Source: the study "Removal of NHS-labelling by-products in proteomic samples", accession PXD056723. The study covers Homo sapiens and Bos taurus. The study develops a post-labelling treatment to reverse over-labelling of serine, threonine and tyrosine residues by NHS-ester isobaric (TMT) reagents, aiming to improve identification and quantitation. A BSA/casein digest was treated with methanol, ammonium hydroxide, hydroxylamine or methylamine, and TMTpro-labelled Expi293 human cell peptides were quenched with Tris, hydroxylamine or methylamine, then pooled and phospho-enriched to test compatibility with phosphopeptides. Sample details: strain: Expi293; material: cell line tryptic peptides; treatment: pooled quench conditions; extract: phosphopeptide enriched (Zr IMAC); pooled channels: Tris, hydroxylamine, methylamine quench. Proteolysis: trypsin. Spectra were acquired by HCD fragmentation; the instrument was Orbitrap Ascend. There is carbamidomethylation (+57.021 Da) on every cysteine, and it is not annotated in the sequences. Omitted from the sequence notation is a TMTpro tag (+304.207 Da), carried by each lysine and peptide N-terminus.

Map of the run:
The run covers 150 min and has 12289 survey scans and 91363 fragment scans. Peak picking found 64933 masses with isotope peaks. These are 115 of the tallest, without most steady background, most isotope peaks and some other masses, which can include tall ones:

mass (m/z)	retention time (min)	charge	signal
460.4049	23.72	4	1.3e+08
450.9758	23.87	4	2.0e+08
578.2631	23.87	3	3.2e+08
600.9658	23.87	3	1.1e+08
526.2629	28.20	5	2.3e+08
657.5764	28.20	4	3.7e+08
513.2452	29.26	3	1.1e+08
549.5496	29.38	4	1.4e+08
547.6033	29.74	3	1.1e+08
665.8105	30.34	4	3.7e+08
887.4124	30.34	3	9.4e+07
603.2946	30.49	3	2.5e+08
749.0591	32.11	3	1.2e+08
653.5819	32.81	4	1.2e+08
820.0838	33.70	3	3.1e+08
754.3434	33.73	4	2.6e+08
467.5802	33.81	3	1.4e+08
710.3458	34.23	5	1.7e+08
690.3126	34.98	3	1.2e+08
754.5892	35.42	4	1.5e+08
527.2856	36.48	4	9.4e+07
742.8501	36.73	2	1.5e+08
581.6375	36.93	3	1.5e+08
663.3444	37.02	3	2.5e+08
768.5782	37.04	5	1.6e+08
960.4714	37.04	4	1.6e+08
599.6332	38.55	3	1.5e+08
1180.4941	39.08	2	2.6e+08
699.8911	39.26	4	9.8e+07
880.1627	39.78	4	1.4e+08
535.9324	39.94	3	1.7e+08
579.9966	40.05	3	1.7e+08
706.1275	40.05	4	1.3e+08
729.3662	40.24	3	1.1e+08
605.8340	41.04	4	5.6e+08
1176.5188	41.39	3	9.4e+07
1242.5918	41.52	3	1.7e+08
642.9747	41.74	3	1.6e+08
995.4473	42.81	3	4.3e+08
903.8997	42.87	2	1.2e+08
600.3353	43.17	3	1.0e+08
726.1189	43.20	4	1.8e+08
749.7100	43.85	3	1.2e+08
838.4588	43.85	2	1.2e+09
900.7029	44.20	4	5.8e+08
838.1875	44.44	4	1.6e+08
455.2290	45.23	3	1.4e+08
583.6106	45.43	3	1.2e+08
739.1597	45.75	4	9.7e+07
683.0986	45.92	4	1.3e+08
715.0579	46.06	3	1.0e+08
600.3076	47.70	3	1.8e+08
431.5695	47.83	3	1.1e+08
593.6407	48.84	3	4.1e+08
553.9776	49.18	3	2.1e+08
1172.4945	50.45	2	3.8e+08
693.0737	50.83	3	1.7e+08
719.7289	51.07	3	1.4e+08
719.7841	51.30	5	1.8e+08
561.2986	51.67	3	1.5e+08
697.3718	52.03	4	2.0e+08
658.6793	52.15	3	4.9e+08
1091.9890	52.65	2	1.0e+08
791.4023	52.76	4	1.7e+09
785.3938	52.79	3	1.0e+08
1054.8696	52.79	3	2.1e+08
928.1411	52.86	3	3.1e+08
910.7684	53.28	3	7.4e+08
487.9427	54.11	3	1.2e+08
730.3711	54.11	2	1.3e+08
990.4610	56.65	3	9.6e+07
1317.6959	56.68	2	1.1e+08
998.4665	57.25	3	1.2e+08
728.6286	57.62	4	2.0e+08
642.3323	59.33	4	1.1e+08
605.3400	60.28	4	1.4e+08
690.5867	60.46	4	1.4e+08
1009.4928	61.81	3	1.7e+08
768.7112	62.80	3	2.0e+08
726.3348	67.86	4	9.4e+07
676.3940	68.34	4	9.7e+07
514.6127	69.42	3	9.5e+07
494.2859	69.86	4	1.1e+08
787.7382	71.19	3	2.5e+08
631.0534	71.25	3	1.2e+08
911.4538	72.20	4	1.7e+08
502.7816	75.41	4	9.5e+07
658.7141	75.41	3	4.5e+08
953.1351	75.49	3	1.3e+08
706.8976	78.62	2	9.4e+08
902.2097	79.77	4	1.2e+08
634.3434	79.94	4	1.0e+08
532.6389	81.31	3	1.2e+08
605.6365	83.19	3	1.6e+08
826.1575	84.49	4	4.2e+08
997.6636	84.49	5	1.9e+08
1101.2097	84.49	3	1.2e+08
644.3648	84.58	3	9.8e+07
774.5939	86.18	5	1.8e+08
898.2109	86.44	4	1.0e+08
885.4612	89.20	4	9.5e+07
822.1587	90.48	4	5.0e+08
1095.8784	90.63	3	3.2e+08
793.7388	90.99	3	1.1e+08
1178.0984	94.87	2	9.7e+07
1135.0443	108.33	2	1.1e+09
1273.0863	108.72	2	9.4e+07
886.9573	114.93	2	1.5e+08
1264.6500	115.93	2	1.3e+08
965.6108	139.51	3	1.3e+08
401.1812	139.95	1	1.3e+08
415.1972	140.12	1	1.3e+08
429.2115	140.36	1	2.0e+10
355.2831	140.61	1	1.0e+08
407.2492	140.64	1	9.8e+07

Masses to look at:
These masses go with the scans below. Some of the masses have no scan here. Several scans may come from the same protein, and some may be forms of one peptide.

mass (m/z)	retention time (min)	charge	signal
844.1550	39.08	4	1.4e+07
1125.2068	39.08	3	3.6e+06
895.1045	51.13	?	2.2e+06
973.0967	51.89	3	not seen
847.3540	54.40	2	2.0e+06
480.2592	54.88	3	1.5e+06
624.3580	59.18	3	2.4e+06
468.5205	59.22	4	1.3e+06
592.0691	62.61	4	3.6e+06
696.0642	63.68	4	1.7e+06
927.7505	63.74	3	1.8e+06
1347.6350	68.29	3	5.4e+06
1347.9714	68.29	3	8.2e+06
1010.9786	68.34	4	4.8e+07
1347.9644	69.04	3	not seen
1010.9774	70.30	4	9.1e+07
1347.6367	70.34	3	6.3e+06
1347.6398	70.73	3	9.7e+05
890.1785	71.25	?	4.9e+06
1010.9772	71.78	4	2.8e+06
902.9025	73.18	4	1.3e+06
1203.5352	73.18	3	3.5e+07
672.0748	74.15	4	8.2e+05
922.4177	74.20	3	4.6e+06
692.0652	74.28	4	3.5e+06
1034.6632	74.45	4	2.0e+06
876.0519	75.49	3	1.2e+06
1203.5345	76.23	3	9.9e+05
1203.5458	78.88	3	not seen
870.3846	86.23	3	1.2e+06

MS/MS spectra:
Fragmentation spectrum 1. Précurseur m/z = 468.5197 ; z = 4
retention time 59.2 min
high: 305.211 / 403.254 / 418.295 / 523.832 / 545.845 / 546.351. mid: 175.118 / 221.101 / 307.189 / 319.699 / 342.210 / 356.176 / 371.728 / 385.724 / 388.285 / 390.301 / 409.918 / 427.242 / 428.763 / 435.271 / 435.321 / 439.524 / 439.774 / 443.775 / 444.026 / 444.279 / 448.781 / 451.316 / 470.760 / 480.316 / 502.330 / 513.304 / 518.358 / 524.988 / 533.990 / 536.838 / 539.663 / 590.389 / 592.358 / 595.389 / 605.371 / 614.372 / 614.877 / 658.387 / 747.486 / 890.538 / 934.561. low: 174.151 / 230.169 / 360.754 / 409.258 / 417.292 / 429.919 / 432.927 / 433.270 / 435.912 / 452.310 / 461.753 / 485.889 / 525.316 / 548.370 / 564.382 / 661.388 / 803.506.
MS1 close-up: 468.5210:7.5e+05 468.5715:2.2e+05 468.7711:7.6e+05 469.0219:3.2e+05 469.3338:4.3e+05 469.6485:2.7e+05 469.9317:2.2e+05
Candidate peptides:
1) LQHST[Phospho]SILRK	75%
2) LQHSTS[Phospho]ILRK	20%
The fragments leave the site open.
From: Isoform 3 of IQ motif and SEC7 domain-containing protein 1 (IQSEC1, Q6DN90-3) (or a close relative)
Fragment assignments (first sequence):
546.351 → b2
418.295 → b1
545.845 → y7-H3PO4 2+
305.211 → cleaved tag
390.301 → a1
451.316 → y1
444.026 → parent-H3PO4 4+
444.279 → parent-H3PO4 4+ iso1
502.330 → y6-H3PO4 2+
470.760 → b6-H3PO4 2+
427.242 → b5-H3PO4 2+
614.372 → y8-H3PO4 2+
342.210 → b3 2+
518.358 → a2
385.724 → b4 2+
590.389 → y2-NH3
360.754 → y3 2+
417.292 → y4 2+

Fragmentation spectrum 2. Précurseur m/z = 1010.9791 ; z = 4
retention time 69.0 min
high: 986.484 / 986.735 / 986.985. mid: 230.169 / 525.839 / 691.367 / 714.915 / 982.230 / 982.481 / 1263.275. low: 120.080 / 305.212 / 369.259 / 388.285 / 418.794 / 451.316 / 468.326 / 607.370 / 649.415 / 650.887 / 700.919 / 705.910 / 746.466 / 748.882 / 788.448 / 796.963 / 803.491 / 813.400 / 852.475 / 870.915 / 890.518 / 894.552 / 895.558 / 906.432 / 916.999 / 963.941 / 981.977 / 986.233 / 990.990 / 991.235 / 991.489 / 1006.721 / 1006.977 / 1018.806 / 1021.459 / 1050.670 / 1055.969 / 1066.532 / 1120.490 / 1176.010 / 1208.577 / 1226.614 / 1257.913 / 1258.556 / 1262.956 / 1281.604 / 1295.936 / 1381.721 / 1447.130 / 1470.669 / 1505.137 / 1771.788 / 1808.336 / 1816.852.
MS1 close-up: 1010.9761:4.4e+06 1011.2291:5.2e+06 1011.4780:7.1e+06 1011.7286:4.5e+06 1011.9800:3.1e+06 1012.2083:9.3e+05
Candidate peptides:
1) KVVDYSQFQES[Phospho]DDADEDYGRDSGPPTK	99%
From: Nuclear ubiquitous casein and cyclin-dependent kinase substrate 1 (NUCKS1, Q9H1E3)
Fragment assignments:
986.735 → parent-H3PO4 4+ iso1
986.985 → parent-H3PO4 4+ iso2
986.484 → parent-H3PO4 4+
525.839 → b4 2+
691.367 → y10 2+
714.915 → b7 2+
451.316 → y1
813.400 → y12 2+
1006.977 → parent-NH3 4+ iso1
788.448 → b8 2+
906.432 → y14 2+
746.466 → y4
991.489 → b11-H2O 2+
1006.721 → parent-NH3 4+
1120.490 → y18-H3PO4 2+
852.475 → b9 2+
650.887 → b6 2+
963.941 → y15 2+
916.999 → b10 2+
607.370 → b5 2+
890.518 → y6
305.212 → cleaved tag
369.259 → b1 2+
1050.670 → b4
1281.604 → b17-H3PO4 2+
468.326 → b3 2+
649.415 → y3
803.491 → y5
1066.532 → b13-H3PO4 2+
1447.130 → y23-H3PO4 2+
418.794 → b2 2+
1381.721 → y10
120.080 → imm F
1055.969 → y17-H3PO4 2+
1021.459 → y16 2+
705.910 → b7-H2O 2+
870.915 → y13 2+
748.882 → y11 2+

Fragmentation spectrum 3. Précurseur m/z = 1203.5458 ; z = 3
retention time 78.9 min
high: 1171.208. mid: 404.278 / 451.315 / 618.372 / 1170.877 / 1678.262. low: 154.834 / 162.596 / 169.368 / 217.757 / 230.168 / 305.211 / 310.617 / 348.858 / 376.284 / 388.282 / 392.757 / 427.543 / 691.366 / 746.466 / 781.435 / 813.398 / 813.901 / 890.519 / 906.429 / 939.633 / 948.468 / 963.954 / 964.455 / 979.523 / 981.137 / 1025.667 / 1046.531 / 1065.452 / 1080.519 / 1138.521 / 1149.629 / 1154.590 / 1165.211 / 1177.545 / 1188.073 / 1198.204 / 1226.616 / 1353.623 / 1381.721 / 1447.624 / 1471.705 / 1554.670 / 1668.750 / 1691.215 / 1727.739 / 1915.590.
Compared with scan 2, this peptide measures about 432.27 Da lighter. The peaks in common include that scan's y1, y4, y6, y10, y10 2+, y12 2+, y14 2+ and y15 2+.
Candidate peptides:
1) VVDYS[Phospho]QFQESDDADEDYGRDSGPPTK	70%
2) VVDYSQFQES[Phospho]DDADEDYGRDSGPPTK	20%
The fragments leave the site open.
From: Nuclear ubiquitous casein and cyclin-dependent kinase substrate 1 (NUCKS1, Q9H1E3)
Fragment assignments (first sequence):
1170.877 → parent-H3PO4 3+
451.315 → y1
404.278 → b1
618.372 → b3
691.366 → y10 2+
305.211 → cleaved tag
906.429 → y14 2+
964.455 → y15 2+ iso1
890.519 → y6
813.901 → y12 2+ iso1
746.466 → y4
781.435 → b4
963.954 → y15 2+
1381.721 → y10
813.398 → y12 2+
376.284 → a1

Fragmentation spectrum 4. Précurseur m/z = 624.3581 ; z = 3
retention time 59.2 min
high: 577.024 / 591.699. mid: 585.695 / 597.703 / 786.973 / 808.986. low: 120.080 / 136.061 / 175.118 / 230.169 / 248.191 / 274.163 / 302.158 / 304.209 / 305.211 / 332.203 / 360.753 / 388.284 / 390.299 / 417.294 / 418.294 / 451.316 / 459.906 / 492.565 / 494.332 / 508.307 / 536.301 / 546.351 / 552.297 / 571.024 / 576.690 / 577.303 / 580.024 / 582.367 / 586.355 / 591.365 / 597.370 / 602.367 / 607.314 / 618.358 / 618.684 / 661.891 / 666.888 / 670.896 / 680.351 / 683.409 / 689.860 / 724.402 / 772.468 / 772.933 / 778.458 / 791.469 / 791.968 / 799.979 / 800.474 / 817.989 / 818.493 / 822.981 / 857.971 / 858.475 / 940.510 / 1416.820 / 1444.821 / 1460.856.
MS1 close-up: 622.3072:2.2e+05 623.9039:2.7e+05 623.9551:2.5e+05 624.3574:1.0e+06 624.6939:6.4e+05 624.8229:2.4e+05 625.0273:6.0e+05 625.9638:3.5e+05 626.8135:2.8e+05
Candidate peptides:
1) LQHS[Phospho]TSILRK	50%
2) LQHSTS[Phospho]ILRK	30%
3) LQHST[Phospho]SILRK	15%
The fragments leave the site open.
From: Isoform 3 of IQ motif and SEC7 domain-containing protein 1 (IQSEC1, Q6DN90-3) (or a close relative)
Fragment assignments (first sequence):
591.699 → parent-H3PO4 3+
305.211 → cleaved tag
418.294 → b1
451.316 → y1
546.351 → b2
417.294 → y4 2+
940.510 → b6-H3PO4
618.684 → parent-NH3 3+
661.891 → b9-H3PO4 2+
683.409 → b3
390.299 → a1
618.358 → parent-H2O 3+
360.753 → y3 2+
304.209 → y2 2+

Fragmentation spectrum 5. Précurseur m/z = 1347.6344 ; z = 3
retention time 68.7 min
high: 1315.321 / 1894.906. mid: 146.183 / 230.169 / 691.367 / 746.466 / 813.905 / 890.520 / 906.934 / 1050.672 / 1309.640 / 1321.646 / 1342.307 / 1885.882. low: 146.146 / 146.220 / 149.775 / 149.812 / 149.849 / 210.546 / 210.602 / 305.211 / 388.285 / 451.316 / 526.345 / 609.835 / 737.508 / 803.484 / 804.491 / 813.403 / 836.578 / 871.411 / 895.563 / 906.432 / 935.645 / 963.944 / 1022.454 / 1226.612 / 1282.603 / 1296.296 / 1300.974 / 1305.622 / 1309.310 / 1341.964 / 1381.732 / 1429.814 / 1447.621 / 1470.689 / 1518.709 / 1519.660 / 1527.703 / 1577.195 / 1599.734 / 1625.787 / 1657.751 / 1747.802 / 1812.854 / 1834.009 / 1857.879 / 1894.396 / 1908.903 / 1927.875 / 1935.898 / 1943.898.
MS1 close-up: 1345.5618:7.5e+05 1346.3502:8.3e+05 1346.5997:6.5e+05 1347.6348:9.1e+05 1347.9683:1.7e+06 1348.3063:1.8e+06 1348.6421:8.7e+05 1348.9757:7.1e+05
Candidate peptides:
1) KVVDYS[Phospho]QFQESDDADEDYGRDSGPPTK	45%
2) KVVDY[Phospho]SQFQESDDADEDYGRDSGPPTK	30%
3) KVVDYSQFQES[Phospho]DDADEDYGRDSGPPTK	25%
The fragments leave the site open.
From: Nuclear ubiquitous casein and cyclin-dependent kinase substrate 1 (NUCKS1, Q9H1E3)
Fragment assignments (first sequence):
691.367 → y10 2+
1050.672 → b4
813.905 → y12 2+ iso1
746.466 → y4
906.934 → y14 2+ iso1
1342.307 → parent-NH3 3+ iso1
890.520 → y6
451.316 → y1
737.508 → b1
1381.732 → y10
813.403 → y12 2+
906.432 → y14 2+
836.578 → b2
963.944 → y15 2+
305.211 → cleaved tag
1625.787 → y12
1341.964 → parent-NH3 3+
935.645 → b3
609.835 → y9 2+
803.484 → y5

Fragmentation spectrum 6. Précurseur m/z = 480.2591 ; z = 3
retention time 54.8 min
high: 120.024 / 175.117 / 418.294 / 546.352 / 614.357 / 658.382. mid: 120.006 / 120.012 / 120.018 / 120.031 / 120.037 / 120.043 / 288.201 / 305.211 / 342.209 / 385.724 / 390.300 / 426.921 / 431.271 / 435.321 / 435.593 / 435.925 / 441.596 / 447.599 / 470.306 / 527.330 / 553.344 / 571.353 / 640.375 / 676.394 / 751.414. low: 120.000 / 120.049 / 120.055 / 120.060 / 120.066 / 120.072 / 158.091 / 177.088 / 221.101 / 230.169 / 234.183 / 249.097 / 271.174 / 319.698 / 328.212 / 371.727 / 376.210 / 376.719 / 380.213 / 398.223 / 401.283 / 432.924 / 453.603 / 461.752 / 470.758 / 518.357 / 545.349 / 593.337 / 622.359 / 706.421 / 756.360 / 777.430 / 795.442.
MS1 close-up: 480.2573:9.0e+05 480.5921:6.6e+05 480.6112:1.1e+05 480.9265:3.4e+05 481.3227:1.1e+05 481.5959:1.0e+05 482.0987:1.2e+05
Candidate peptides:
1) LQHSTS[Phospho]ILR	95%
From: Isoform 3 of IQ motif and SEC7 domain-containing protein 1 (IQSEC1, Q6DN90-3) (or a close relative)
Fragment assignments:
546.352 → b2
418.294 → b1
175.117 → y1
658.382 → y6-H3PO4
342.209 → b3 2+
447.599 → parent-H3PO4 3+
385.724 → b4 2+
305.211 → cleaved tag
571.353 → y5-H3PO4
390.300 → a1
470.306 → y4-H3PO4
288.201 → y2
518.357 → a2
795.442 → y7-H3PO4
158.091 → y1-NH3
401.283 → y3
271.174 → y2-NH3
398.223 → y7-H3PO4 2+
470.758 → b6-H3PO4 2+
376.719 → b4-H2O 2+
756.360 → y6

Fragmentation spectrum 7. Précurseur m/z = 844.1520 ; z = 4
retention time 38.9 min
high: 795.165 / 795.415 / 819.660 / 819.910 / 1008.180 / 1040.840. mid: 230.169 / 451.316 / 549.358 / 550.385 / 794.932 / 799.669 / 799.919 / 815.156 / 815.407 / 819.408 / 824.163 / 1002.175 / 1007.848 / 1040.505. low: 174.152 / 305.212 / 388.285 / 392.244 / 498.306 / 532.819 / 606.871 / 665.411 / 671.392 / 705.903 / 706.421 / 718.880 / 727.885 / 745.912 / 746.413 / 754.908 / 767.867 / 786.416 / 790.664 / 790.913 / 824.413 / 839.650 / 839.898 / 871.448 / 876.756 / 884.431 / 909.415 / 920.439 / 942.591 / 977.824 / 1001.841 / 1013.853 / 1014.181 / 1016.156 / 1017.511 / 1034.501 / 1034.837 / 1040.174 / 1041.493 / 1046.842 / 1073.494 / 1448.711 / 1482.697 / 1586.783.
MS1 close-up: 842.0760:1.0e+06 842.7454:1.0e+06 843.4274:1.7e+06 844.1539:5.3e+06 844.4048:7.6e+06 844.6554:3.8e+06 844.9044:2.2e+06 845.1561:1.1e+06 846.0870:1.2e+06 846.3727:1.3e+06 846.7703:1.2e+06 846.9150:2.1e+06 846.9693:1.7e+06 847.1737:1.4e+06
Candidate peptides:
1) SGKNS[Phospho]QEDSEDS[Phospho]EDKDVK	95%
From: Nuclear ubiquitous casein and cyclin-dependent kinase substrate 1 (NUCKS1, Q9H1E3)
Fragment assignments:
819.660 → parent-H3PO4 4+
819.910 → parent-H3PO4 4+ iso1
549.358 → y4 2+
550.385 → y2
451.316 → y1
718.880 → b8-H3PO4 2+
305.212 → cleaved tag
839.650 → parent-H2O 4+
920.439 → y10 2+
705.903 → y7-H3PO4 2+
532.819 → b5-H3PO4 2+
839.898 → parent-NH3 4+
671.392 → y6 2+
665.411 → y3
498.306 → b4 2+
767.867 → b8 2+
392.244 → b1
606.871 → y5 2+
871.448 → y10-H3PO4 2+
884.431 → b11-H3PO4 2+

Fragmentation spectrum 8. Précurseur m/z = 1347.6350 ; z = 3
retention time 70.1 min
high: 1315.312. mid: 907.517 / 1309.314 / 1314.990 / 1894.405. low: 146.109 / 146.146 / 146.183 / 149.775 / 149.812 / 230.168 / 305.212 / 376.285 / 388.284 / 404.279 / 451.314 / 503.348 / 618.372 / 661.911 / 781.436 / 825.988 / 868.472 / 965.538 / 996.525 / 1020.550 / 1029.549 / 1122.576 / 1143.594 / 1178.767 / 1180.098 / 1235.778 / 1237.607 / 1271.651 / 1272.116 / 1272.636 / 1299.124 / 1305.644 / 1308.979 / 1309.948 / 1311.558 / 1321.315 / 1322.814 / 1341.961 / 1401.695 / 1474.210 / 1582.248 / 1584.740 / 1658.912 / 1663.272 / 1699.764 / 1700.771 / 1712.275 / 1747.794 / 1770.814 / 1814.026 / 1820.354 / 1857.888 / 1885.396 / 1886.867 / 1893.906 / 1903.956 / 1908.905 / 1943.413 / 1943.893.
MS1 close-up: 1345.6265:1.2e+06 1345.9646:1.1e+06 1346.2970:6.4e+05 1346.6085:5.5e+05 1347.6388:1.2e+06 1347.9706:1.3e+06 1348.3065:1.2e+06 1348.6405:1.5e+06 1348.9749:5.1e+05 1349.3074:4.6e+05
Candidate peptides:
1) VVDYSQFQES[Phospho]DDADEDYGRDSGPPTKK	99%
From: Nuclear ubiquitous casein and cyclin-dependent kinase substrate 1 (NUCKS1, Q9H1E3)
Fragment assignments:
1314.990 → parent-H3PO4 3+
907.517 → y11 2+
618.372 → b3
404.279 → b1
1029.549 → y13 2+
1322.814 → y7
1122.576 → y15 2+
1770.814 → b13-H3PO4
305.212 → cleaved tag
1341.961 → parent-NH3 3+
451.314 → y1
1180.098 → y16 2+
781.436 → b4
1237.607 → y17 2+
1663.272 → y24-H3PO4 2+
376.285 → a1
1178.767 → y5
503.348 → b2
1814.026 → y11
825.988 → y10 2+
1700.771 → b12-H3PO4 iso1
1143.594 → b7
996.525 → b6
868.472 → b5
1699.764 → b12-H3PO4
1271.651 → b8
1020.550 → y13-H2O 2+
1235.778 → y6
661.911 → y7 2+
1474.210 → y21-H3PO4 2+
1272.116 → y18-H3PO4 2+
1584.740 → b11-H3PO4
1712.275 → y24 2+

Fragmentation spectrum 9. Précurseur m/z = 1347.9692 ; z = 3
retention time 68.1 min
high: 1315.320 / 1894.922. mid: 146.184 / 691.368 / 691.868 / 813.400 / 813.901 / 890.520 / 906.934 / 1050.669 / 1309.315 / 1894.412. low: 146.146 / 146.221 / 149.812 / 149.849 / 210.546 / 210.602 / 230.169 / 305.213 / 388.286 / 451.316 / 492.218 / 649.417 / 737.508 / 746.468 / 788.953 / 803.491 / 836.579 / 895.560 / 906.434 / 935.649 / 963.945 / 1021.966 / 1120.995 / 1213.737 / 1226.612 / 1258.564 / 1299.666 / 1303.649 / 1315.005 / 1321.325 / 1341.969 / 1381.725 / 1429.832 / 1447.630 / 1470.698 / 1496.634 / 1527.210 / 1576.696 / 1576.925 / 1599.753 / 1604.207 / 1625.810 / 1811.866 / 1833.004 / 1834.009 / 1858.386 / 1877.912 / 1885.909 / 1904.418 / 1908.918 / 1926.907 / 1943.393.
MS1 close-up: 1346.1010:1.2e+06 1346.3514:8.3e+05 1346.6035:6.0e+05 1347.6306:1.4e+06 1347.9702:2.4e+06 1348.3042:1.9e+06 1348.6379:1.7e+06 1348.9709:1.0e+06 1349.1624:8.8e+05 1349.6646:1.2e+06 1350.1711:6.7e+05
Candidate peptides:
1) KVVDYSQFQES[Phospho]DDADEDYGRDSGPPTK as its M+1 isotope	50%
2) KVVDYS[Phospho]QFQESDDADEDYGRDSGPPTK as its M+1 isotope	30%
3) KVVDYSQ[Deamidated]FQES[Phospho]DDADEDYGRDSGPPTK	15%
From: Nuclear ubiquitous casein and cyclin-dependent kinase substrate 1 (NUCKS1, Q9H1E3)
Fragment assignments (first sequence):
1050.669 → b4
691.368 → y10 2+
691.868 → y10 2+ iso1
813.901 → y12 2+ iso1
813.400 → y12 2+
890.520 → y6
906.934 → y14 2+ iso1
737.508 → b1
1381.725 → y10
963.945 → y15 2+
746.468 → y4
906.434 → y14 2+
451.316 → y1
1341.969 → parent-NH3 3+
836.579 → b2
935.649 → b3
305.213 → cleaved tag
803.491 → y5
1811.866 → y14
1213.737 → b5
1625.810 → y12
1834.009 → b10 iso1
1527.210 → b21-H3PO4 2+
1926.907 → y15
649.417 → y3
492.218 → int. DYGR
1833.004 → b10

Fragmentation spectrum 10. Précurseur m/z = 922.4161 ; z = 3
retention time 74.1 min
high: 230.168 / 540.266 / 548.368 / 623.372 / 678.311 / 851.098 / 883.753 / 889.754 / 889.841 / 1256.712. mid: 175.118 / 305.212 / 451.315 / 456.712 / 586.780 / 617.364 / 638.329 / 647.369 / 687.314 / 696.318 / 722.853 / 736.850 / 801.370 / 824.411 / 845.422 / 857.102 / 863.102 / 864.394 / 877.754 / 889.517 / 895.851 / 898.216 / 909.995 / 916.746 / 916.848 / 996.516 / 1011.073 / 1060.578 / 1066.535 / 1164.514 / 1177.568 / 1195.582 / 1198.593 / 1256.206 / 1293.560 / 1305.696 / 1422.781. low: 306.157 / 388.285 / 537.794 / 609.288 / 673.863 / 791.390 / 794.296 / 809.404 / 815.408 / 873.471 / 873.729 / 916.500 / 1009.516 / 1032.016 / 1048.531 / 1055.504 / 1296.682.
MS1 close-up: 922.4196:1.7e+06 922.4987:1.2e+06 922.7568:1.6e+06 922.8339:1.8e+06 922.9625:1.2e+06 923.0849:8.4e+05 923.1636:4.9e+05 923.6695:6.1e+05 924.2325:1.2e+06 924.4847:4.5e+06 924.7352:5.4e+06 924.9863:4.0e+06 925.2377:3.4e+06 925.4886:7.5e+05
Candidate peptides:
1) RSS[Phospho]AGSLESNVEGSIISS[Phospho]PHMR	40%
2) RS[Phospho]SAGSLESNVEGSIISS[Phospho]PHMR	30%
3) RSSAGS[Phospho]LESNVEGSIISS[Phospho]PHMR	25%
The fragments leave the site open.
From: Isoform 3 of IQ motif and SEC7 domain-containing protein 1 (IQSEC1, Q6DN90-3) (or a close relative)
Fragment assignments (first sequence):
540.266 → y4
678.311 → b10-H2O 2+
889.754 → parent-H3PO4 3+
801.370 → b12 2+
638.329 → b10-H3PO4 2+
1066.535 → y10-H3PO4
736.850 → b11 2+
1195.582 → y11-H3PO4
687.314 → b10 2+
864.394 → b14-H2O 2+
175.118 → y1
305.212 → cleaved tag
586.780 → b8 2+
1164.514 → y10
696.318 → y6-H3PO4
916.746 → parent-NH3 3+
617.364 → b3-H3PO4
1293.560 → y11
824.411 → b14-H3PO4 2+
456.712 → b6-H2O 2+
609.288 → y5-H3PO4
306.157 → y2
1009.516 → y9-H3PO4
537.794 → b8-H3PO4 2+
794.296 → y6
809.404 → y7-H3PO4

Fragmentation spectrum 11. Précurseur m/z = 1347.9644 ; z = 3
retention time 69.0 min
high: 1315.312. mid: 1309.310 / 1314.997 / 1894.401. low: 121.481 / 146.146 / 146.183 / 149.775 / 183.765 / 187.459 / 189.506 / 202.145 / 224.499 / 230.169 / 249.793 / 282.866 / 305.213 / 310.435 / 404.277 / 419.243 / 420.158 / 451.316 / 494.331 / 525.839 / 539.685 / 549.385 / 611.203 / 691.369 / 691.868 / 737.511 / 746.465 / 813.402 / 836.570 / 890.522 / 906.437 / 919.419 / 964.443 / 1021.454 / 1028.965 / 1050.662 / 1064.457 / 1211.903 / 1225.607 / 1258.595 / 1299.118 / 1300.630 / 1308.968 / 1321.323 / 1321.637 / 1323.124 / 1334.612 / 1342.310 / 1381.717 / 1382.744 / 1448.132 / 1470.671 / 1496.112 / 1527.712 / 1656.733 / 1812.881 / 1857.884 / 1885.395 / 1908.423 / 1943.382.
Candidate peptides:
1) KVVDY[Phospho]SQFQESDDADEDYGRDSGPPTK as its M+1 isotope	35%
2) KVVDYS[Phospho]QFQESDDADEDYGRDSGPPTK as its M+1 isotope	30%
3) KVVDYSQFQES[Phospho]DDADEDYGRDSGPPTK as its M+1 isotope	25%
The fragments leave the site open.
From: Nuclear ubiquitous casein and cyclin-dependent kinase substrate 1 (NUCKS1, Q9H1E3)
Fragment assignments (first sequence):
1050.662 → b4
691.868 → y10 2+ iso1
691.369 → y10 2+
451.316 → y1
906.437 → y14 2+
746.465 → y4
890.522 → y6
737.511 → b1
813.402 → y12 2+
1496.112 → y23 2+
525.839 → b4 2+
1381.717 → y10
836.570 → b2
1021.454 → y16 2+
305.213 → cleaved tag

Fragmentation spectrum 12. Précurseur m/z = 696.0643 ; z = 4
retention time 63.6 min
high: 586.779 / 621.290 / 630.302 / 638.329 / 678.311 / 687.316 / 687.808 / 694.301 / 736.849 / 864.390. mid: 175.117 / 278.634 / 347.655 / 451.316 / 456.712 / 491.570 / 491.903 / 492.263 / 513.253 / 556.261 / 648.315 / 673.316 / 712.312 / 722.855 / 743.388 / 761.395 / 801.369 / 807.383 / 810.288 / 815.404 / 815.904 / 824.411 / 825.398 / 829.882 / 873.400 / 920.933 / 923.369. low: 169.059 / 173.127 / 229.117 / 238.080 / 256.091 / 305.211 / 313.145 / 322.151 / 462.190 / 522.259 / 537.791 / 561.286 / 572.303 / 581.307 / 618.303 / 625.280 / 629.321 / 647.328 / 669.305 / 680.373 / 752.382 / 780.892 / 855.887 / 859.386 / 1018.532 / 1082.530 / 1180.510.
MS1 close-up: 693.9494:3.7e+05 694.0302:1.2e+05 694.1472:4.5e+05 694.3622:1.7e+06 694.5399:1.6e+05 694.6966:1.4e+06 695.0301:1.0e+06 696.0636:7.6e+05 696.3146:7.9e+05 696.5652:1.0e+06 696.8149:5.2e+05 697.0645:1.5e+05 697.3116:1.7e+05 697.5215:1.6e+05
Candidate peptides:
1) RS[Phospho]SAGSLESNVEGSIISS[Phospho]PHM[Oxidation]R	35%
2) RSS[Phospho]AGSLESNVEGSIISS[Phospho]PHM[Oxidation]R	35%
3) RSSAGS[Phospho]LESNVEGSIISS[Phospho]PHM[Oxidation]R	25%
The fragments leave the site open.
From: Isoform 3 of IQ motif and SEC7 domain-containing protein 1 (IQSEC1, Q6DN90-3) (or a close relative)
Fragment assignments (first sequence):
687.316 → b10 2+
864.390 → b14-H2O 2+
678.311 → b10-H2O 2+
586.779 → b8 2+
736.849 → b11 2+
621.290 → b9-H2O 2+
638.329 → b10-H3PO4 2+
630.302 → b9 2+
513.253 → b7-H2O 2+
712.312 → y6-H3PO4
556.261 → y4
492.263 → y4-CH4SO
923.369 → y7
801.369 → b12 2+
810.288 → y6
829.882 → b13 2+
456.712 → b6-H2O 2+
873.400 → b14 2+
175.117 → y1
278.634 → y4 2+
824.411 → b14-H3PO4 2+
920.933 → b15-H2O 2+
313.145 → y5-H3PO4 2+
752.382 → b12-H3PO4 2+
537.791 → b8-H3PO4 2+
780.892 → b13-H3PO4 2+
1082.530 → y10-H3PO4
625.280 → y5-H3PO4
1180.510 → y10
522.259 → b7 2+
305.211 → cleaved tag
322.151 → y2
581.307 → b9-H3PO4 2+
462.190 → y7 2+
229.117 → int. VE

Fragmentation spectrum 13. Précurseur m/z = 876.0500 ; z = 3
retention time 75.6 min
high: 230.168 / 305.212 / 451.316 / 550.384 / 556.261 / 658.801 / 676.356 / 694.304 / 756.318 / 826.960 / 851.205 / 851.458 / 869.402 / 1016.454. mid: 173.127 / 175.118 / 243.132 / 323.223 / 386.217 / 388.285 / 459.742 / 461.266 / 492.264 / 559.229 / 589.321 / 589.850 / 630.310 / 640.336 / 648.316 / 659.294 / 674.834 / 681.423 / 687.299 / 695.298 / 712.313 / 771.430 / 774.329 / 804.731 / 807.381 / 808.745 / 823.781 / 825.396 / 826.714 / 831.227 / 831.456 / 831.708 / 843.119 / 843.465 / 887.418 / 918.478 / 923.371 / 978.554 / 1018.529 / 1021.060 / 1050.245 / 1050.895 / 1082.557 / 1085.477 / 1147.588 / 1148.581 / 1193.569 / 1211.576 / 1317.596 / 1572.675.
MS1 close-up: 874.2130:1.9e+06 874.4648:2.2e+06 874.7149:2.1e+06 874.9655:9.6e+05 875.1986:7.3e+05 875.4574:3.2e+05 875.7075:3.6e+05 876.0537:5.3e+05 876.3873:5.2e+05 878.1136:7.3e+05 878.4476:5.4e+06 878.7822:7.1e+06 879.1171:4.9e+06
Candidate peptides:
1) S[Phospho]SAGSLESNVEGSIISS[Phospho]PHM[Oxidation]R as its M+1 isotope	60%
2) SS[Phospho]AGSLESNVEGSIISS[Phospho]PHM[Oxidation]R as its M+1 isotope	30%
The fragments leave the site open.
From: Isoform 3 of IQ motif and SEC7 domain-containing protein 1 (IQSEC1, Q6DN90-3) (or a close relative)
Fragment assignments (first sequence):
756.318 → b5-H2O
305.212 → cleaved tag
1016.454 → b7
869.402 → b6-H2O
556.261 → y4
676.356 → b5-H3PO4
492.264 → y4-CH4SO
175.118 → y1
712.313 → y6-H3PO4
923.371 → y7
1085.477 → b8-H2O
918.478 → b7-H3PO4
825.396 → y7-H3PO4
687.299 → b4
1572.675 → b13-NH3
1211.576 → y11-H3PO4
589.321 → b4-H3PO4
774.329 → b5
461.266 → b2-H3PO4
887.418 → b6

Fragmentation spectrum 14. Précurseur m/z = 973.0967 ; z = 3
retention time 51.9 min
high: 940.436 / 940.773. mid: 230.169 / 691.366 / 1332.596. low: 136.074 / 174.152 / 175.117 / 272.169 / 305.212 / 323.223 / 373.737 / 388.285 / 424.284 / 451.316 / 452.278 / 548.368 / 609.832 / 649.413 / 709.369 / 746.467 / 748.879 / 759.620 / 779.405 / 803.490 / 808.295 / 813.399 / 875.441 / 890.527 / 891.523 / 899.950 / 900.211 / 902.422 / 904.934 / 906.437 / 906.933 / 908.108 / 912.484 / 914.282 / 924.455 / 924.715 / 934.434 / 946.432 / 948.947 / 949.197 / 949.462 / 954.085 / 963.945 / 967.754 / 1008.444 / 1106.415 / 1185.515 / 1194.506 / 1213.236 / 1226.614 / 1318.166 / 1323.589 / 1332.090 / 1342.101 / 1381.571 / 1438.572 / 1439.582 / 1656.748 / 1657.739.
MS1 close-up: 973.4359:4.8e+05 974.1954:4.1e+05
Compared with scan 2, the neutral mass is about 1123.62 Da lighter. Recurring here: scan 2's y4, y5, y6, y10 2+, y11 2+, y12 2+, y14 2+ and y15 2+.
Candidate peptides:
1) FQES[Phospho]DDADEDYGRDSGPPTK	99%
From: Nuclear ubiquitous casein and cyclin-dependent kinase substrate 1 (NUCKS1, Q9H1E3)
Fragment assignments:
940.773 → parent-H3PO4 3+ iso1
940.436 → parent-H3PO4 3+
691.366 → y10 2+
746.467 → y4
451.316 → y1
906.933 → y14 2+ iso1
452.278 → b1
813.399 → y12 2+
305.212 → cleaved tag
649.413 → y3
906.437 → y14 2+
1439.582 → b10-H3PO4 iso1
1008.444 → b6-H3PO4
1194.506 → b8-H3PO4
1438.572 → b10-H3PO4
424.284 → a1
373.737 → y4 2+
963.945 → y15 2+
891.523 → y6 iso1
748.879 → y11 2+
890.527 → y6
1106.415 → b6
803.490 → y5
136.074 → imm Y
609.832 → y9 2+

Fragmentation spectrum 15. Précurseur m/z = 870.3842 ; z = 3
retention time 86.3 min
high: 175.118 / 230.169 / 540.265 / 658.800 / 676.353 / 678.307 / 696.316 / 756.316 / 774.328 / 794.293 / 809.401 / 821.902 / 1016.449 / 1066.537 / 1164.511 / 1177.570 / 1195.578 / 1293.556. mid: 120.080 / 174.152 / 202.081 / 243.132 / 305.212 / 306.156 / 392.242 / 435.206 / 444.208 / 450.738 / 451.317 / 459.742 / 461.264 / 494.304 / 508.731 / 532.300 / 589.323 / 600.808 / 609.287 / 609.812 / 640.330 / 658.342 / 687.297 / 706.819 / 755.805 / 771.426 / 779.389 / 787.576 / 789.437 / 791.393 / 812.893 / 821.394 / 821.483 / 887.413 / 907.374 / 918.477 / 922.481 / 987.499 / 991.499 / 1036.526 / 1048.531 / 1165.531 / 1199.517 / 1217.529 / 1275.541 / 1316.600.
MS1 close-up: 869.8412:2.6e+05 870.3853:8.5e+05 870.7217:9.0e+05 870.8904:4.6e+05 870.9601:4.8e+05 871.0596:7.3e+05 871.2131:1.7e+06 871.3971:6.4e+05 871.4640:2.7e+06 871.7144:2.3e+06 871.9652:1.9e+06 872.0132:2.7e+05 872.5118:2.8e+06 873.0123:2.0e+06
Candidate peptides:
1) SS[Phospho]AGSLESNVEGSIISS[Phospho]PHMR	85%
2) S[Phospho]SAGSLESNVEGSIISS[Phospho]PHMR	10%
The fragments leave the site open.
From: Isoform 3 of IQ motif and SEC7 domain-containing protein 1 (IQSEC1, Q6DN90-3) (or a close relative)
Fragment assignments (first sequence):
540.265 → y4
756.316 → b5-H2O
1195.578 → y11-H3PO4
1066.537 → y10-H3PO4
1016.449 → b7
676.353 → b5-H3PO4
696.316 → y6-H3PO4
1164.511 → y10
175.118 → y1
809.401 → y7-H3PO4
794.293 → y6
1293.556 → y11
774.328 → b5
789.437 → b6-H3PO4
907.374 → y7
687.297 → b4
887.413 → b6
609.287 → y5-H3PO4
1275.541 → y11-H2O
392.242 → b1
243.132 → int. LE
1217.529 → b9
306.156 → y2
305.212 → cleaved tag
202.081 → int. SN
1199.517 → b9-H2O
461.264 → b2-H3PO4
918.477 → b7-H3PO4
922.481 → y8-H3PO4
1316.600 → b10
589.323 → b4-H3PO4
532.300 → b3-H3PO4

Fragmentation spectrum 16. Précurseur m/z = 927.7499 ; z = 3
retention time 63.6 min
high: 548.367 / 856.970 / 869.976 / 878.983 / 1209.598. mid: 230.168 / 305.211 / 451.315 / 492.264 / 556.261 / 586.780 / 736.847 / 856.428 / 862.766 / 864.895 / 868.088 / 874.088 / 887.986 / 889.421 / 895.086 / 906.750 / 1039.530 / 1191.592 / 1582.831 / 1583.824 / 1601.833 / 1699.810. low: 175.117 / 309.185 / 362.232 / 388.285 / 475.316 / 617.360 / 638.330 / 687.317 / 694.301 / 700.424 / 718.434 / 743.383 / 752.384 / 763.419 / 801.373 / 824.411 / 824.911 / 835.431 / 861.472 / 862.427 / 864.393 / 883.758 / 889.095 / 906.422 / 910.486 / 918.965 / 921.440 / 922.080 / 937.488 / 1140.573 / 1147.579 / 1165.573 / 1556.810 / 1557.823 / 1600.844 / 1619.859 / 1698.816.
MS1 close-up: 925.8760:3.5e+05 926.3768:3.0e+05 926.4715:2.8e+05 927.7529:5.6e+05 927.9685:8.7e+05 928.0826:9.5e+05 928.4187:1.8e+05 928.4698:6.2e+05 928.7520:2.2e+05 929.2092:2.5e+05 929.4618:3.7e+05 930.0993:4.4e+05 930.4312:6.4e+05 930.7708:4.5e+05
Candidate peptides:
1) RSS[Phospho]AGSLESNVEGSIISS[Phospho]PHM[Oxidation]R	25%
2) RS[Phospho]SAGSLESNVEGSIISS[Phospho]PHM[Oxidation]R	20%
3) RSSAGS[Phospho]LESNVEGSIISS[Phospho]PHM[Oxidation]R	10%
4) RSS[Phospho]AGSLESNVEGSIIS[Phospho]SPHM[Oxidation]R	5%
The fragments leave the site open.
From: Isoform 3 of IQ motif and SEC7 domain-containing protein 1 (IQSEC1, Q6DN90-3) (or a close relative), if the peptide is right
Fragment assignments (first sequence):
492.264 → y4-CH4SO
556.261 → y4
895.086 → parent-H3PO4 3+
736.847 → b11 2+
305.211 → cleaved tag
906.750 → parent-CH4SO 3+ iso1
864.895 → b14-H2O 2+ iso1
586.780 → b8 2+
824.911 → b14-H3PO4 2+ iso1
687.317 → b10 2+
801.373 → b12 2+
175.117 → y1
752.384 → b12-H3PO4 2+
309.185 → b3-H3PO4 2+
864.393 → b14-H2O 2+
638.330 → b10-H3PO4 2+
922.080 → parent-NH3 3+
824.411 → b14-H3PO4 2+
617.360 → b3-H3PO4
937.488 → b16-H3PO4 2+
906.422 → parent-CH4SO 3+

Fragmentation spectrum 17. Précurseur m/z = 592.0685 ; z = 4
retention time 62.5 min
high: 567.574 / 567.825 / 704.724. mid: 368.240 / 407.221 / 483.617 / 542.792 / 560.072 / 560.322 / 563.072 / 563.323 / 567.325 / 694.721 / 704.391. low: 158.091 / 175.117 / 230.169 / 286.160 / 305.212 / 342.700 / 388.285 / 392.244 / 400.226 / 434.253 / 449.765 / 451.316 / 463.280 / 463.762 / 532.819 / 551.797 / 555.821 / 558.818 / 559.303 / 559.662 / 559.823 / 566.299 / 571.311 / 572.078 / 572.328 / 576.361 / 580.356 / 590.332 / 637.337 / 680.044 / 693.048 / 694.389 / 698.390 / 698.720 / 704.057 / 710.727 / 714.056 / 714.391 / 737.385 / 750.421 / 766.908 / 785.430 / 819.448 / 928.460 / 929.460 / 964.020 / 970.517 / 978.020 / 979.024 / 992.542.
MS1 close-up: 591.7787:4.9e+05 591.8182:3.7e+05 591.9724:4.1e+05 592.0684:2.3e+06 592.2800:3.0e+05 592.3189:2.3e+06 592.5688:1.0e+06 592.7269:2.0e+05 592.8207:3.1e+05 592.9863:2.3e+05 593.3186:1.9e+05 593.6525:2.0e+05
Candidate peptides:
1) SALSSS[Phospho]LRDLSEAGKR	60%
2) SALS[Phospho]SSLRDLSEAGKR	20%
3) SALSS[Phospho]SLRDLSEAGKR	15%
The fragments leave the site open.
From: Isoform 3 of IQ motif and SEC7 domain-containing protein 1 (IQSEC1, Q6DN90-3) (or a close relative)
Fragment assignments (first sequence):
567.825 → parent-H3PO4 4+ iso1
567.574 → parent-H3PO4 4+
368.240 → y4 2+
483.617 → y10 3+
175.117 → y1
463.280 → b2
766.908 → b12-H3PO4 2+
750.421 → b5
532.819 → y7 2+
819.448 → b6-H3PO4
576.361 → b3
305.212 → cleaved tag
590.332 → y8 2+
392.244 → b1
158.091 → y1-NH3

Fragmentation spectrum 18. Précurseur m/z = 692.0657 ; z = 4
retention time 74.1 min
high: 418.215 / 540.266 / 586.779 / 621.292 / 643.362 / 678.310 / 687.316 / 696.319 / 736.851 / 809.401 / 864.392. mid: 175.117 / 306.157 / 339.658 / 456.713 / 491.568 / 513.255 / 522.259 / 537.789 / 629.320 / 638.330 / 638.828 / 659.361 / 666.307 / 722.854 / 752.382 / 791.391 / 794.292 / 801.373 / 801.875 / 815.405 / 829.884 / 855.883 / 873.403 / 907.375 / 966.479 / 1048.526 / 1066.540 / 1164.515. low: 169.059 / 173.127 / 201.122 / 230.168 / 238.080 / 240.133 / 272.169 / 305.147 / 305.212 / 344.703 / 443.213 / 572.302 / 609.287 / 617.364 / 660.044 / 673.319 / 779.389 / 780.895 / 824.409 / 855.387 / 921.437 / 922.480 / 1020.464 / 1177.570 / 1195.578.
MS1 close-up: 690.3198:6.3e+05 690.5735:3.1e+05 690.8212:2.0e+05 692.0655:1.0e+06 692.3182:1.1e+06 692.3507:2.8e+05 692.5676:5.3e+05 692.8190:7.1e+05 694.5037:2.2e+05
Candidate peptides:
1) RS[Phospho]SAGSLESNVEGSIISS[Phospho]PHMR	50%
2) RSS[Phospho]AGSLESNVEGSIISS[Phospho]PHMR	40%
3) RSSAGS[Phospho]LESNVEGSIISS[Phospho]PHMR	5%
The fragments leave the site open.
From: Isoform 3 of IQ motif and SEC7 domain-containing protein 1 (IQSEC1, Q6DN90-3) (or a close relative)
Fragment assignments (first sequence):
687.316 → b10 2+
678.310 → b10-H2O 2+
864.392 → b21 3+
540.266 → y4
696.319 → y6-H3PO4
586.779 → b8 2+
736.851 → b11 2+
809.401 → y7-H3PO4
621.292 → b9-H2O 2+
513.255 → b7-H2O 2+
907.375 → y7
638.828 → b10-H3PO4 2+ iso1
638.330 → b10-H3PO4 2+
1066.540 → y10-H3PO4
175.117 → y1
794.292 → y6
1164.515 → y10
752.382 → b12-H3PO4 2+
456.713 → b6-H2O 2+
801.875 → b12 2+ iso1
829.884 → b13 2+
522.259 → b7 2+
873.403 → b14 2+
801.373 → b12 2+
537.789 → b8-H3PO4 2+
306.157 → y2
609.287 → y5-H3PO4
1195.578 → y11-H3PO4
921.437 → b15-NH3 2+
824.409 → b14-H3PO4 2+
201.122 → int. SL
305.212 → cleaved tag
1020.464 → y8
305.147 → y5-H3PO4 2+
443.213 → y3
344.703 → b4-H3PO4 2+
617.364 → b3-H3PO4
173.127 → int. SL-CO
780.895 → b13-H3PO4 2+
922.480 → y8-H3PO4

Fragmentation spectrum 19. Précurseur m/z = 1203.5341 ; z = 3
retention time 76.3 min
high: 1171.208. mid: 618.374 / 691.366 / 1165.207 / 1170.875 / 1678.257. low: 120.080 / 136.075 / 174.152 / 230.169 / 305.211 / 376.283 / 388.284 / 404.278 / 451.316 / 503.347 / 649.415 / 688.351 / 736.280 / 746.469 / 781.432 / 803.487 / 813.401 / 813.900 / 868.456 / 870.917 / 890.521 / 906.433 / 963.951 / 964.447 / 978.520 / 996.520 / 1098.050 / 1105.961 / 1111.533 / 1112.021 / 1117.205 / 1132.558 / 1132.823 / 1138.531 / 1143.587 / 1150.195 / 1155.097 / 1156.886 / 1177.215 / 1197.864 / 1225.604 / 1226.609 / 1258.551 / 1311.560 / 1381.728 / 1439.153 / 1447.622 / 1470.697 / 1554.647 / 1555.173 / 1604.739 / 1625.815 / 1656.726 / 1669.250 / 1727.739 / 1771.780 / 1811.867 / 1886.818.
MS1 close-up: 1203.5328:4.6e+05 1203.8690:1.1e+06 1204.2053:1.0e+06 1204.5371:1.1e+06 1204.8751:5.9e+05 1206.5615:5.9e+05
Against scan 8, the neutral mass is about 432.30 Da lighter. Recurring here: scan 8's b1, b2, b3, b4, b5, b6, b7 and y1. Shifted by that mass, divided by the ion's charge: scan 8's y5 to 746.469 (y4 here), y6 to 803.487 (y5 here), y7 to 890.521 (y6 here), y11 to 1381.728 (y10 here), y11 2+ to 691.366 (y10 2+ here).
Candidate peptides:
1) VVDYSQFQES[Phospho]DDADEDYGRDSGPPTK	99%
From: Nuclear ubiquitous casein and cyclin-dependent kinase substrate 1 (NUCKS1, Q9H1E3)
Fragment assignments:
1171.208 → parent-H3PO4 3+ iso1
1170.875 → parent-H3PO4 3+
618.374 → b3
691.366 → y10 2+
906.433 → y14 2+
404.278 → b1
813.900 → y12 2+ iso1
746.469 → y4
890.521 → y6
813.401 → y12 2+
305.211 → cleaved tag
451.316 → y1
964.447 → y15 2+ iso1
1381.728 → y10
503.347 → b2
996.520 → b6
376.283 → a1
1197.864 → parent-NH3 3+
1143.587 → b7
781.432 → b4
963.951 → y15 2+
868.456 → b5
1811.867 → y14
803.487 → y5
1625.815 → y12
978.520 → b6-H2O
136.075 → imm Y
120.080 → imm F
649.415 → y3
870.917 → y13 2+

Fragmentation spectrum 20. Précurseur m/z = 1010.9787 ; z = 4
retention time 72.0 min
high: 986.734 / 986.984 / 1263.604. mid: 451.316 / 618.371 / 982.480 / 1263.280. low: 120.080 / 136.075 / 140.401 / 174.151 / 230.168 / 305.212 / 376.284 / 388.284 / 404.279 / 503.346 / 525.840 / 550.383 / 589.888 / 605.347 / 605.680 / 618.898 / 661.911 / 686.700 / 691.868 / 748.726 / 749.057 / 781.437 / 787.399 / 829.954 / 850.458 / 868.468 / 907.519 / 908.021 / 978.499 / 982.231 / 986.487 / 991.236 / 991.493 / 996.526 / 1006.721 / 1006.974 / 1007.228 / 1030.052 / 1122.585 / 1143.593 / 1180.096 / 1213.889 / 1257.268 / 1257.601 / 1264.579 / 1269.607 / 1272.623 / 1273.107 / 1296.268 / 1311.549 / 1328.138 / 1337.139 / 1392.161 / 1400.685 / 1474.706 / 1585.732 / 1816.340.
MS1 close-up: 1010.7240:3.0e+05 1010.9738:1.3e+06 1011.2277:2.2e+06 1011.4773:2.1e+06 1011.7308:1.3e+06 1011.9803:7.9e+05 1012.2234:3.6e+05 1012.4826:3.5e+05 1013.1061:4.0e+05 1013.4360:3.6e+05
The same neutral mass as scan 8, in a different charge state, but 2 min later. The peaks in common include that scan's b5, b6, b7, y1, y7 2+, y11 2+, y15 2+ and y16 2+.
Candidate peptides:
1) VVDYSQFQES[Phospho]DDADEDYGRDSGPPTKK	99%
From: Nuclear ubiquitous casein and cyclin-dependent kinase substrate 1 (NUCKS1, Q9H1E3)
Fragment assignments:
618.371 → b3
451.316 → y1
404.279 → b1
120.080 → imm F
605.680 → y11 3+ iso1
996.526 → b6
136.075 → imm Y
1007.228 → parent-NH3 4+ iso2
1006.974 → parent-NH3 4+ iso1
781.437 → b4
605.347 → y11 3+
908.021 → y11 2+ iso1
305.212 → cleaved tag
986.487 → parent-H3PO4 4+
868.468 → b5
661.911 → y7 2+
749.057 → y15 3+ iso1
1143.593 → b7
503.346 → b2
1122.585 → y15 2+
376.284 → a1
589.888 → y5 2+
686.700 → y13 3+
907.519 → y11 2+
1006.721 → parent-NH3 4+
850.458 → b5-H2O
748.726 → y15 3+
1400.685 → b9
1180.096 → y16 2+

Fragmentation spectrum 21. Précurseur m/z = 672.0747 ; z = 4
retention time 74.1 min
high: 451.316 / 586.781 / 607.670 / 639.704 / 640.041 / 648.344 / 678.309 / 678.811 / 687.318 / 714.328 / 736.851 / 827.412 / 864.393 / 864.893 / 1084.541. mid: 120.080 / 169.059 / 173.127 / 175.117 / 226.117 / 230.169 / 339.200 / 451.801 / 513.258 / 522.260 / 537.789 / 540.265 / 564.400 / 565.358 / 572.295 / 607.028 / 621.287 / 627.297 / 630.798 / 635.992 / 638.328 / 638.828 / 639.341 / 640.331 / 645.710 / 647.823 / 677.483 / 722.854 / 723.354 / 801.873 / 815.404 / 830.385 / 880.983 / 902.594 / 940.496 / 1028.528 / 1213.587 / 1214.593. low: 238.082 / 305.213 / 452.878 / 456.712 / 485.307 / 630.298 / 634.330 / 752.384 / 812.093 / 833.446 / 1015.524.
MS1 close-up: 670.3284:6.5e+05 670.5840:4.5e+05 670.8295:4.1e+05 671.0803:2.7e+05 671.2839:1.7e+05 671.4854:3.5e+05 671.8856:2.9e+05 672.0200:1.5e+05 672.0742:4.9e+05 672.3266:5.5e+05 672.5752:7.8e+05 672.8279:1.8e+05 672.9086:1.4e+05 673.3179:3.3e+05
Candidate peptides:
1) RSS[Phospho]AGSLESNVEGSIISSPHMR	35%
2) RS[Phospho]SAGSLESNVEGSIISSPHMR	35%
3) RSSAGS[Phospho]LESNVEGSIISSPHMR	25%
The fragments leave the site open.
From: Isoform 3 of IQ motif and SEC7 domain-containing protein 1 (IQSEC1, Q6DN90-3) (or a close relative)
Fragment assignments (first sequence):
687.318 → b10 2+
714.328 → y6
827.412 → y7
864.893 → b14-H2O 2+ iso1
678.811 → b10-H2O 2+ iso1
586.781 → b8 2+
864.393 → b14-H2O 2+
736.851 → b11 2+
678.309 → b10-H2O 2+
1084.541 → y10
627.297 → y5
540.265 → y4
621.287 → b9-H2O 2+
638.828 → b10-H3PO4 2+ iso1
175.117 → y1
940.496 → y8
638.328 → b10-H3PO4 2+
513.258 → b7-H2O 2+
1213.587 → y11
522.260 → b7 2+
630.798 → b9 2+ iso1
537.789 → b8-H3PO4 2+
647.823 → y12-H2O 2+
630.298 → b9 2+
752.384 → b12-H3PO4 2+
305.213 → cleaved tag
456.712 → b6-H2O 2+

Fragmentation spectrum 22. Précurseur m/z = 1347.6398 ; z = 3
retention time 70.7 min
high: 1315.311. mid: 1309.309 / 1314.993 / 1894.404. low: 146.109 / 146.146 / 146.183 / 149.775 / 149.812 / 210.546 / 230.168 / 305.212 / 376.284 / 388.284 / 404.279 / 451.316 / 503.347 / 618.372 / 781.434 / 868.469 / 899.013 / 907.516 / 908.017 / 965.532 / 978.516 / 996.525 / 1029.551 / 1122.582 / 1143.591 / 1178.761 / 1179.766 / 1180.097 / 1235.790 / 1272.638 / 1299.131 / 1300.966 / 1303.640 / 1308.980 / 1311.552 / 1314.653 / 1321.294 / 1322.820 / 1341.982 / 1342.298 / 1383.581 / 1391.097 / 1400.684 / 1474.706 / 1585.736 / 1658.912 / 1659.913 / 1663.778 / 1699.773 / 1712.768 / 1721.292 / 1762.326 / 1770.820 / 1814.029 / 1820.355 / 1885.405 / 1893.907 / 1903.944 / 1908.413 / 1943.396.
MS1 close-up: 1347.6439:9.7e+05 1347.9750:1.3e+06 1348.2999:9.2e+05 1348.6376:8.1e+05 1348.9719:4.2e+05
The same neutral mass as scan 20, at another charge. The peaks in common include scan 20's b5, b6, b7, b9, y1, y11 2+, y15 2+ and y16 2+.
Candidate peptides:
1) VVDYSQFQES[Phospho]DDADEDYGRDSGPPTKK	99%
From: Nuclear ubiquitous casein and cyclin-dependent kinase substrate 1 (NUCKS1, Q9H1E3)
Fragment assignments:
908.017 → y11 2+ iso1
618.372 → b3
907.516 → y11 2+
404.279 → b1
1122.582 → y15 2+
1180.097 → y16 2+
1029.551 → y13 2+
451.316 → y1
1322.820 → y7
305.212 → cleaved tag
503.347 → b2
376.284 → a1
781.434 → b4
1179.766 → y5 iso1
996.525 → b6
1143.591 → b7
1178.761 → y5
1235.790 → y6
1814.029 → y11
1400.684 → b9
899.013 → y11-NH3 2+
1699.773 → b12-H3PO4
868.469 → b5
978.516 → b6-H2O

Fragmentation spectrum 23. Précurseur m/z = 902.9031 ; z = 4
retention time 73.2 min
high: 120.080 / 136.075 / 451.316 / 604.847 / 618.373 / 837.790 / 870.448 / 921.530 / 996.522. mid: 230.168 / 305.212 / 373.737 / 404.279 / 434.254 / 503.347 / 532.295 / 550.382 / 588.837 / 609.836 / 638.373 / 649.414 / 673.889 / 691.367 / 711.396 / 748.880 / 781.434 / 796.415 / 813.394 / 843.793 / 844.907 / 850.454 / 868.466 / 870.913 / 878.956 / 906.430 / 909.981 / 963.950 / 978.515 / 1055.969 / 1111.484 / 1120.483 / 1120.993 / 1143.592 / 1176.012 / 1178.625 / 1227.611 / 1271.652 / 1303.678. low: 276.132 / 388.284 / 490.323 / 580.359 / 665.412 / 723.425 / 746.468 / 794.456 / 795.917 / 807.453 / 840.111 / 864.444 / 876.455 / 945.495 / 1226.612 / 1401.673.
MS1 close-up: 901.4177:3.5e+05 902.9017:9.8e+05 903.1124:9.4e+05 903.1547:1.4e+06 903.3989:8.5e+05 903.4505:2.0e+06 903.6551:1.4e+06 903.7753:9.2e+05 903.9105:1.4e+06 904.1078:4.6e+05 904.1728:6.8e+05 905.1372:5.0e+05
The same neutral mass as scan 19, in a different charge state, but 3 min earlier. Shared peaks include that scan's y1, y3, y4, y10 2+, y12 2+, y13 2+, y14 2+ and y15 2+.
Candidate peptides:
1) VVDYSQFQES[Phospho]DDADEDYGRDSGPPTK	99%
From: Nuclear ubiquitous casein and cyclin-dependent kinase substrate 1 (NUCKS1, Q9H1E3)
Fragment assignments:
618.373 → b3
451.316 → y1
120.080 → imm F
996.522 → b6
136.075 → imm Y
781.434 → b4
404.279 → b1
373.737 → y4 2+
691.367 → y10 2+
649.414 → y3
870.913 → y13 2+
868.466 → b5
1120.993 → y18-H3PO4 2+ iso1
906.430 → y14 2+
503.347 → b2
1143.592 → b7
1055.969 → y17-H3PO4 2+
305.212 → cleaved tag
609.836 → y9 2+
813.394 → y12 2+
1120.483 → y18-H3PO4 2+
748.880 → y11 2+
850.454 → b5-H2O
963.950 → y15 2+
978.515 → b6-H2O
1271.652 → b8
746.468 → y4
276.132 → int. QF

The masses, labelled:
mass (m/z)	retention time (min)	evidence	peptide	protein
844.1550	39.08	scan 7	SGKNS[Phospho]QEDSEDS[Phospho]EDKDVK	NUCKS1
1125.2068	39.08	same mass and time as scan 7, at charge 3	SGKNS[Phospho]QEDSEDS[Phospho]EDKDVK	NUCKS1
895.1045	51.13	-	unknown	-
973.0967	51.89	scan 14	FQES[Phospho]DDADEDYGRDSGPPTK	NUCKS1
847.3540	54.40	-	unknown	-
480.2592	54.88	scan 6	LQHSTS[Phospho]ILR	IQSEC1 (or a close relative)
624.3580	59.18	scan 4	LQHS[Phospho]TSILRK (site uncertain)	IQSEC1 (or a close relative)
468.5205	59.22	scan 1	LQHST[Phospho]SILRK (site uncertain)	IQSEC1 (or a close relative)
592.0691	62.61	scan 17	SALSSS[Phospho]LRDLSEAGKR (site uncertain)	IQSEC1 (or a close relative)
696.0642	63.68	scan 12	RS[Phospho]SAGSLESNVEGSIISS[Phospho]PHM[Oxidation]R (site uncertain)	IQSEC1 (or a close relative)
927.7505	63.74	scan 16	RSS[Phospho]AGSLESNVEGSIISS[Phospho]PHM[Oxidation]R (only a guess)	IQSEC1 (or a close relative), if the peptide is right
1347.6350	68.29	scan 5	KVVDYS[Phospho]QFQESDDADEDYGRDSGPPTK (site uncertain)	NUCKS1
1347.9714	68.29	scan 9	KVVDYSQFQES[Phospho]DDADEDYGRDSGPPTK as its M+1 isotope (modification uncertain)	NUCKS1
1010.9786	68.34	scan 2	KVVDYSQFQES[Phospho]DDADEDYGRDSGPPTK	NUCKS1
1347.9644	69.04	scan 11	KVVDY[Phospho]SQFQESDDADEDYGRDSGPPTK as its M+1 isotope (site uncertain)	NUCKS1
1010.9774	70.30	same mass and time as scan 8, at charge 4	VVDYSQFQES[Phospho]DDADEDYGRDSGPPTKK	NUCKS1
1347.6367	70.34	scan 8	VVDYSQFQES[Phospho]DDADEDYGRDSGPPTKK	NUCKS1
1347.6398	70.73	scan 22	VVDYSQFQES[Phospho]DDADEDYGRDSGPPTKK	NUCKS1
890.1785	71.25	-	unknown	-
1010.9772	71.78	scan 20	VVDYSQFQES[Phospho]DDADEDYGRDSGPPTKK	NUCKS1
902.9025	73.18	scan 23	VVDYSQFQES[Phospho]DDADEDYGRDSGPPTK	NUCKS1
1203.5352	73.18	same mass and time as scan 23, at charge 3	VVDYSQFQES[Phospho]DDADEDYGRDSGPPTK	NUCKS1
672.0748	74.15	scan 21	RSS[Phospho]AGSLESNVEGSIISSPHMR (site uncertain)	IQSEC1 (or a close relative)
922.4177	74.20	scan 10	RSS[Phospho]AGSLESNVEGSIISS[Phospho]PHMR (site uncertain)	IQSEC1 (or a close relative)
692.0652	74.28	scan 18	RS[Phospho]SAGSLESNVEGSIISS[Phospho]PHMR (site uncertain)	IQSEC1 (or a close relative)
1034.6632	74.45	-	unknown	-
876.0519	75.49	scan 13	S[Phospho]SAGSLESNVEGSIISS[Phospho]PHM[Oxidation]R as its M+1 isotope (site uncertain)	IQSEC1 (or a close relative)
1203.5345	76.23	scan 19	VVDYSQFQES[Phospho]DDADEDYGRDSGPPTK	NUCKS1
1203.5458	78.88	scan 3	VVDYS[Phospho]QFQESDDADEDYGRDSGPPTK (site uncertain)	NUCKS1
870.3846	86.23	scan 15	SS[Phospho]AGSLESNVEGSIISS[Phospho]PHMR (site uncertain)	IQSEC1 (or a close relative)

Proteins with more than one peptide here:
- Scans 1, 4, 6, 10, 12, 13, 15, 17, 18 and 21: 5 peptides of Isoform 3 of IQ motif and SEC7 domain-containing protein 1 (IQSEC1, Q6DN90-3). These scans cover residues 70-79, 906-921 and 924-945 of its 1114 residues. Each could also come from a close relative. Scan 16 may belong here too.
- Scans 2, 3, 5, 7, 8, 9, 11, 14, 19, 20, 22 and 23: 5 peptides of Nuclear ubiquitous casein and cyclin-dependent kinase substrate 1 (NUCKS1, Q9H1E3). These scans cover residues 9-36 and 50-67 of its 243 residues.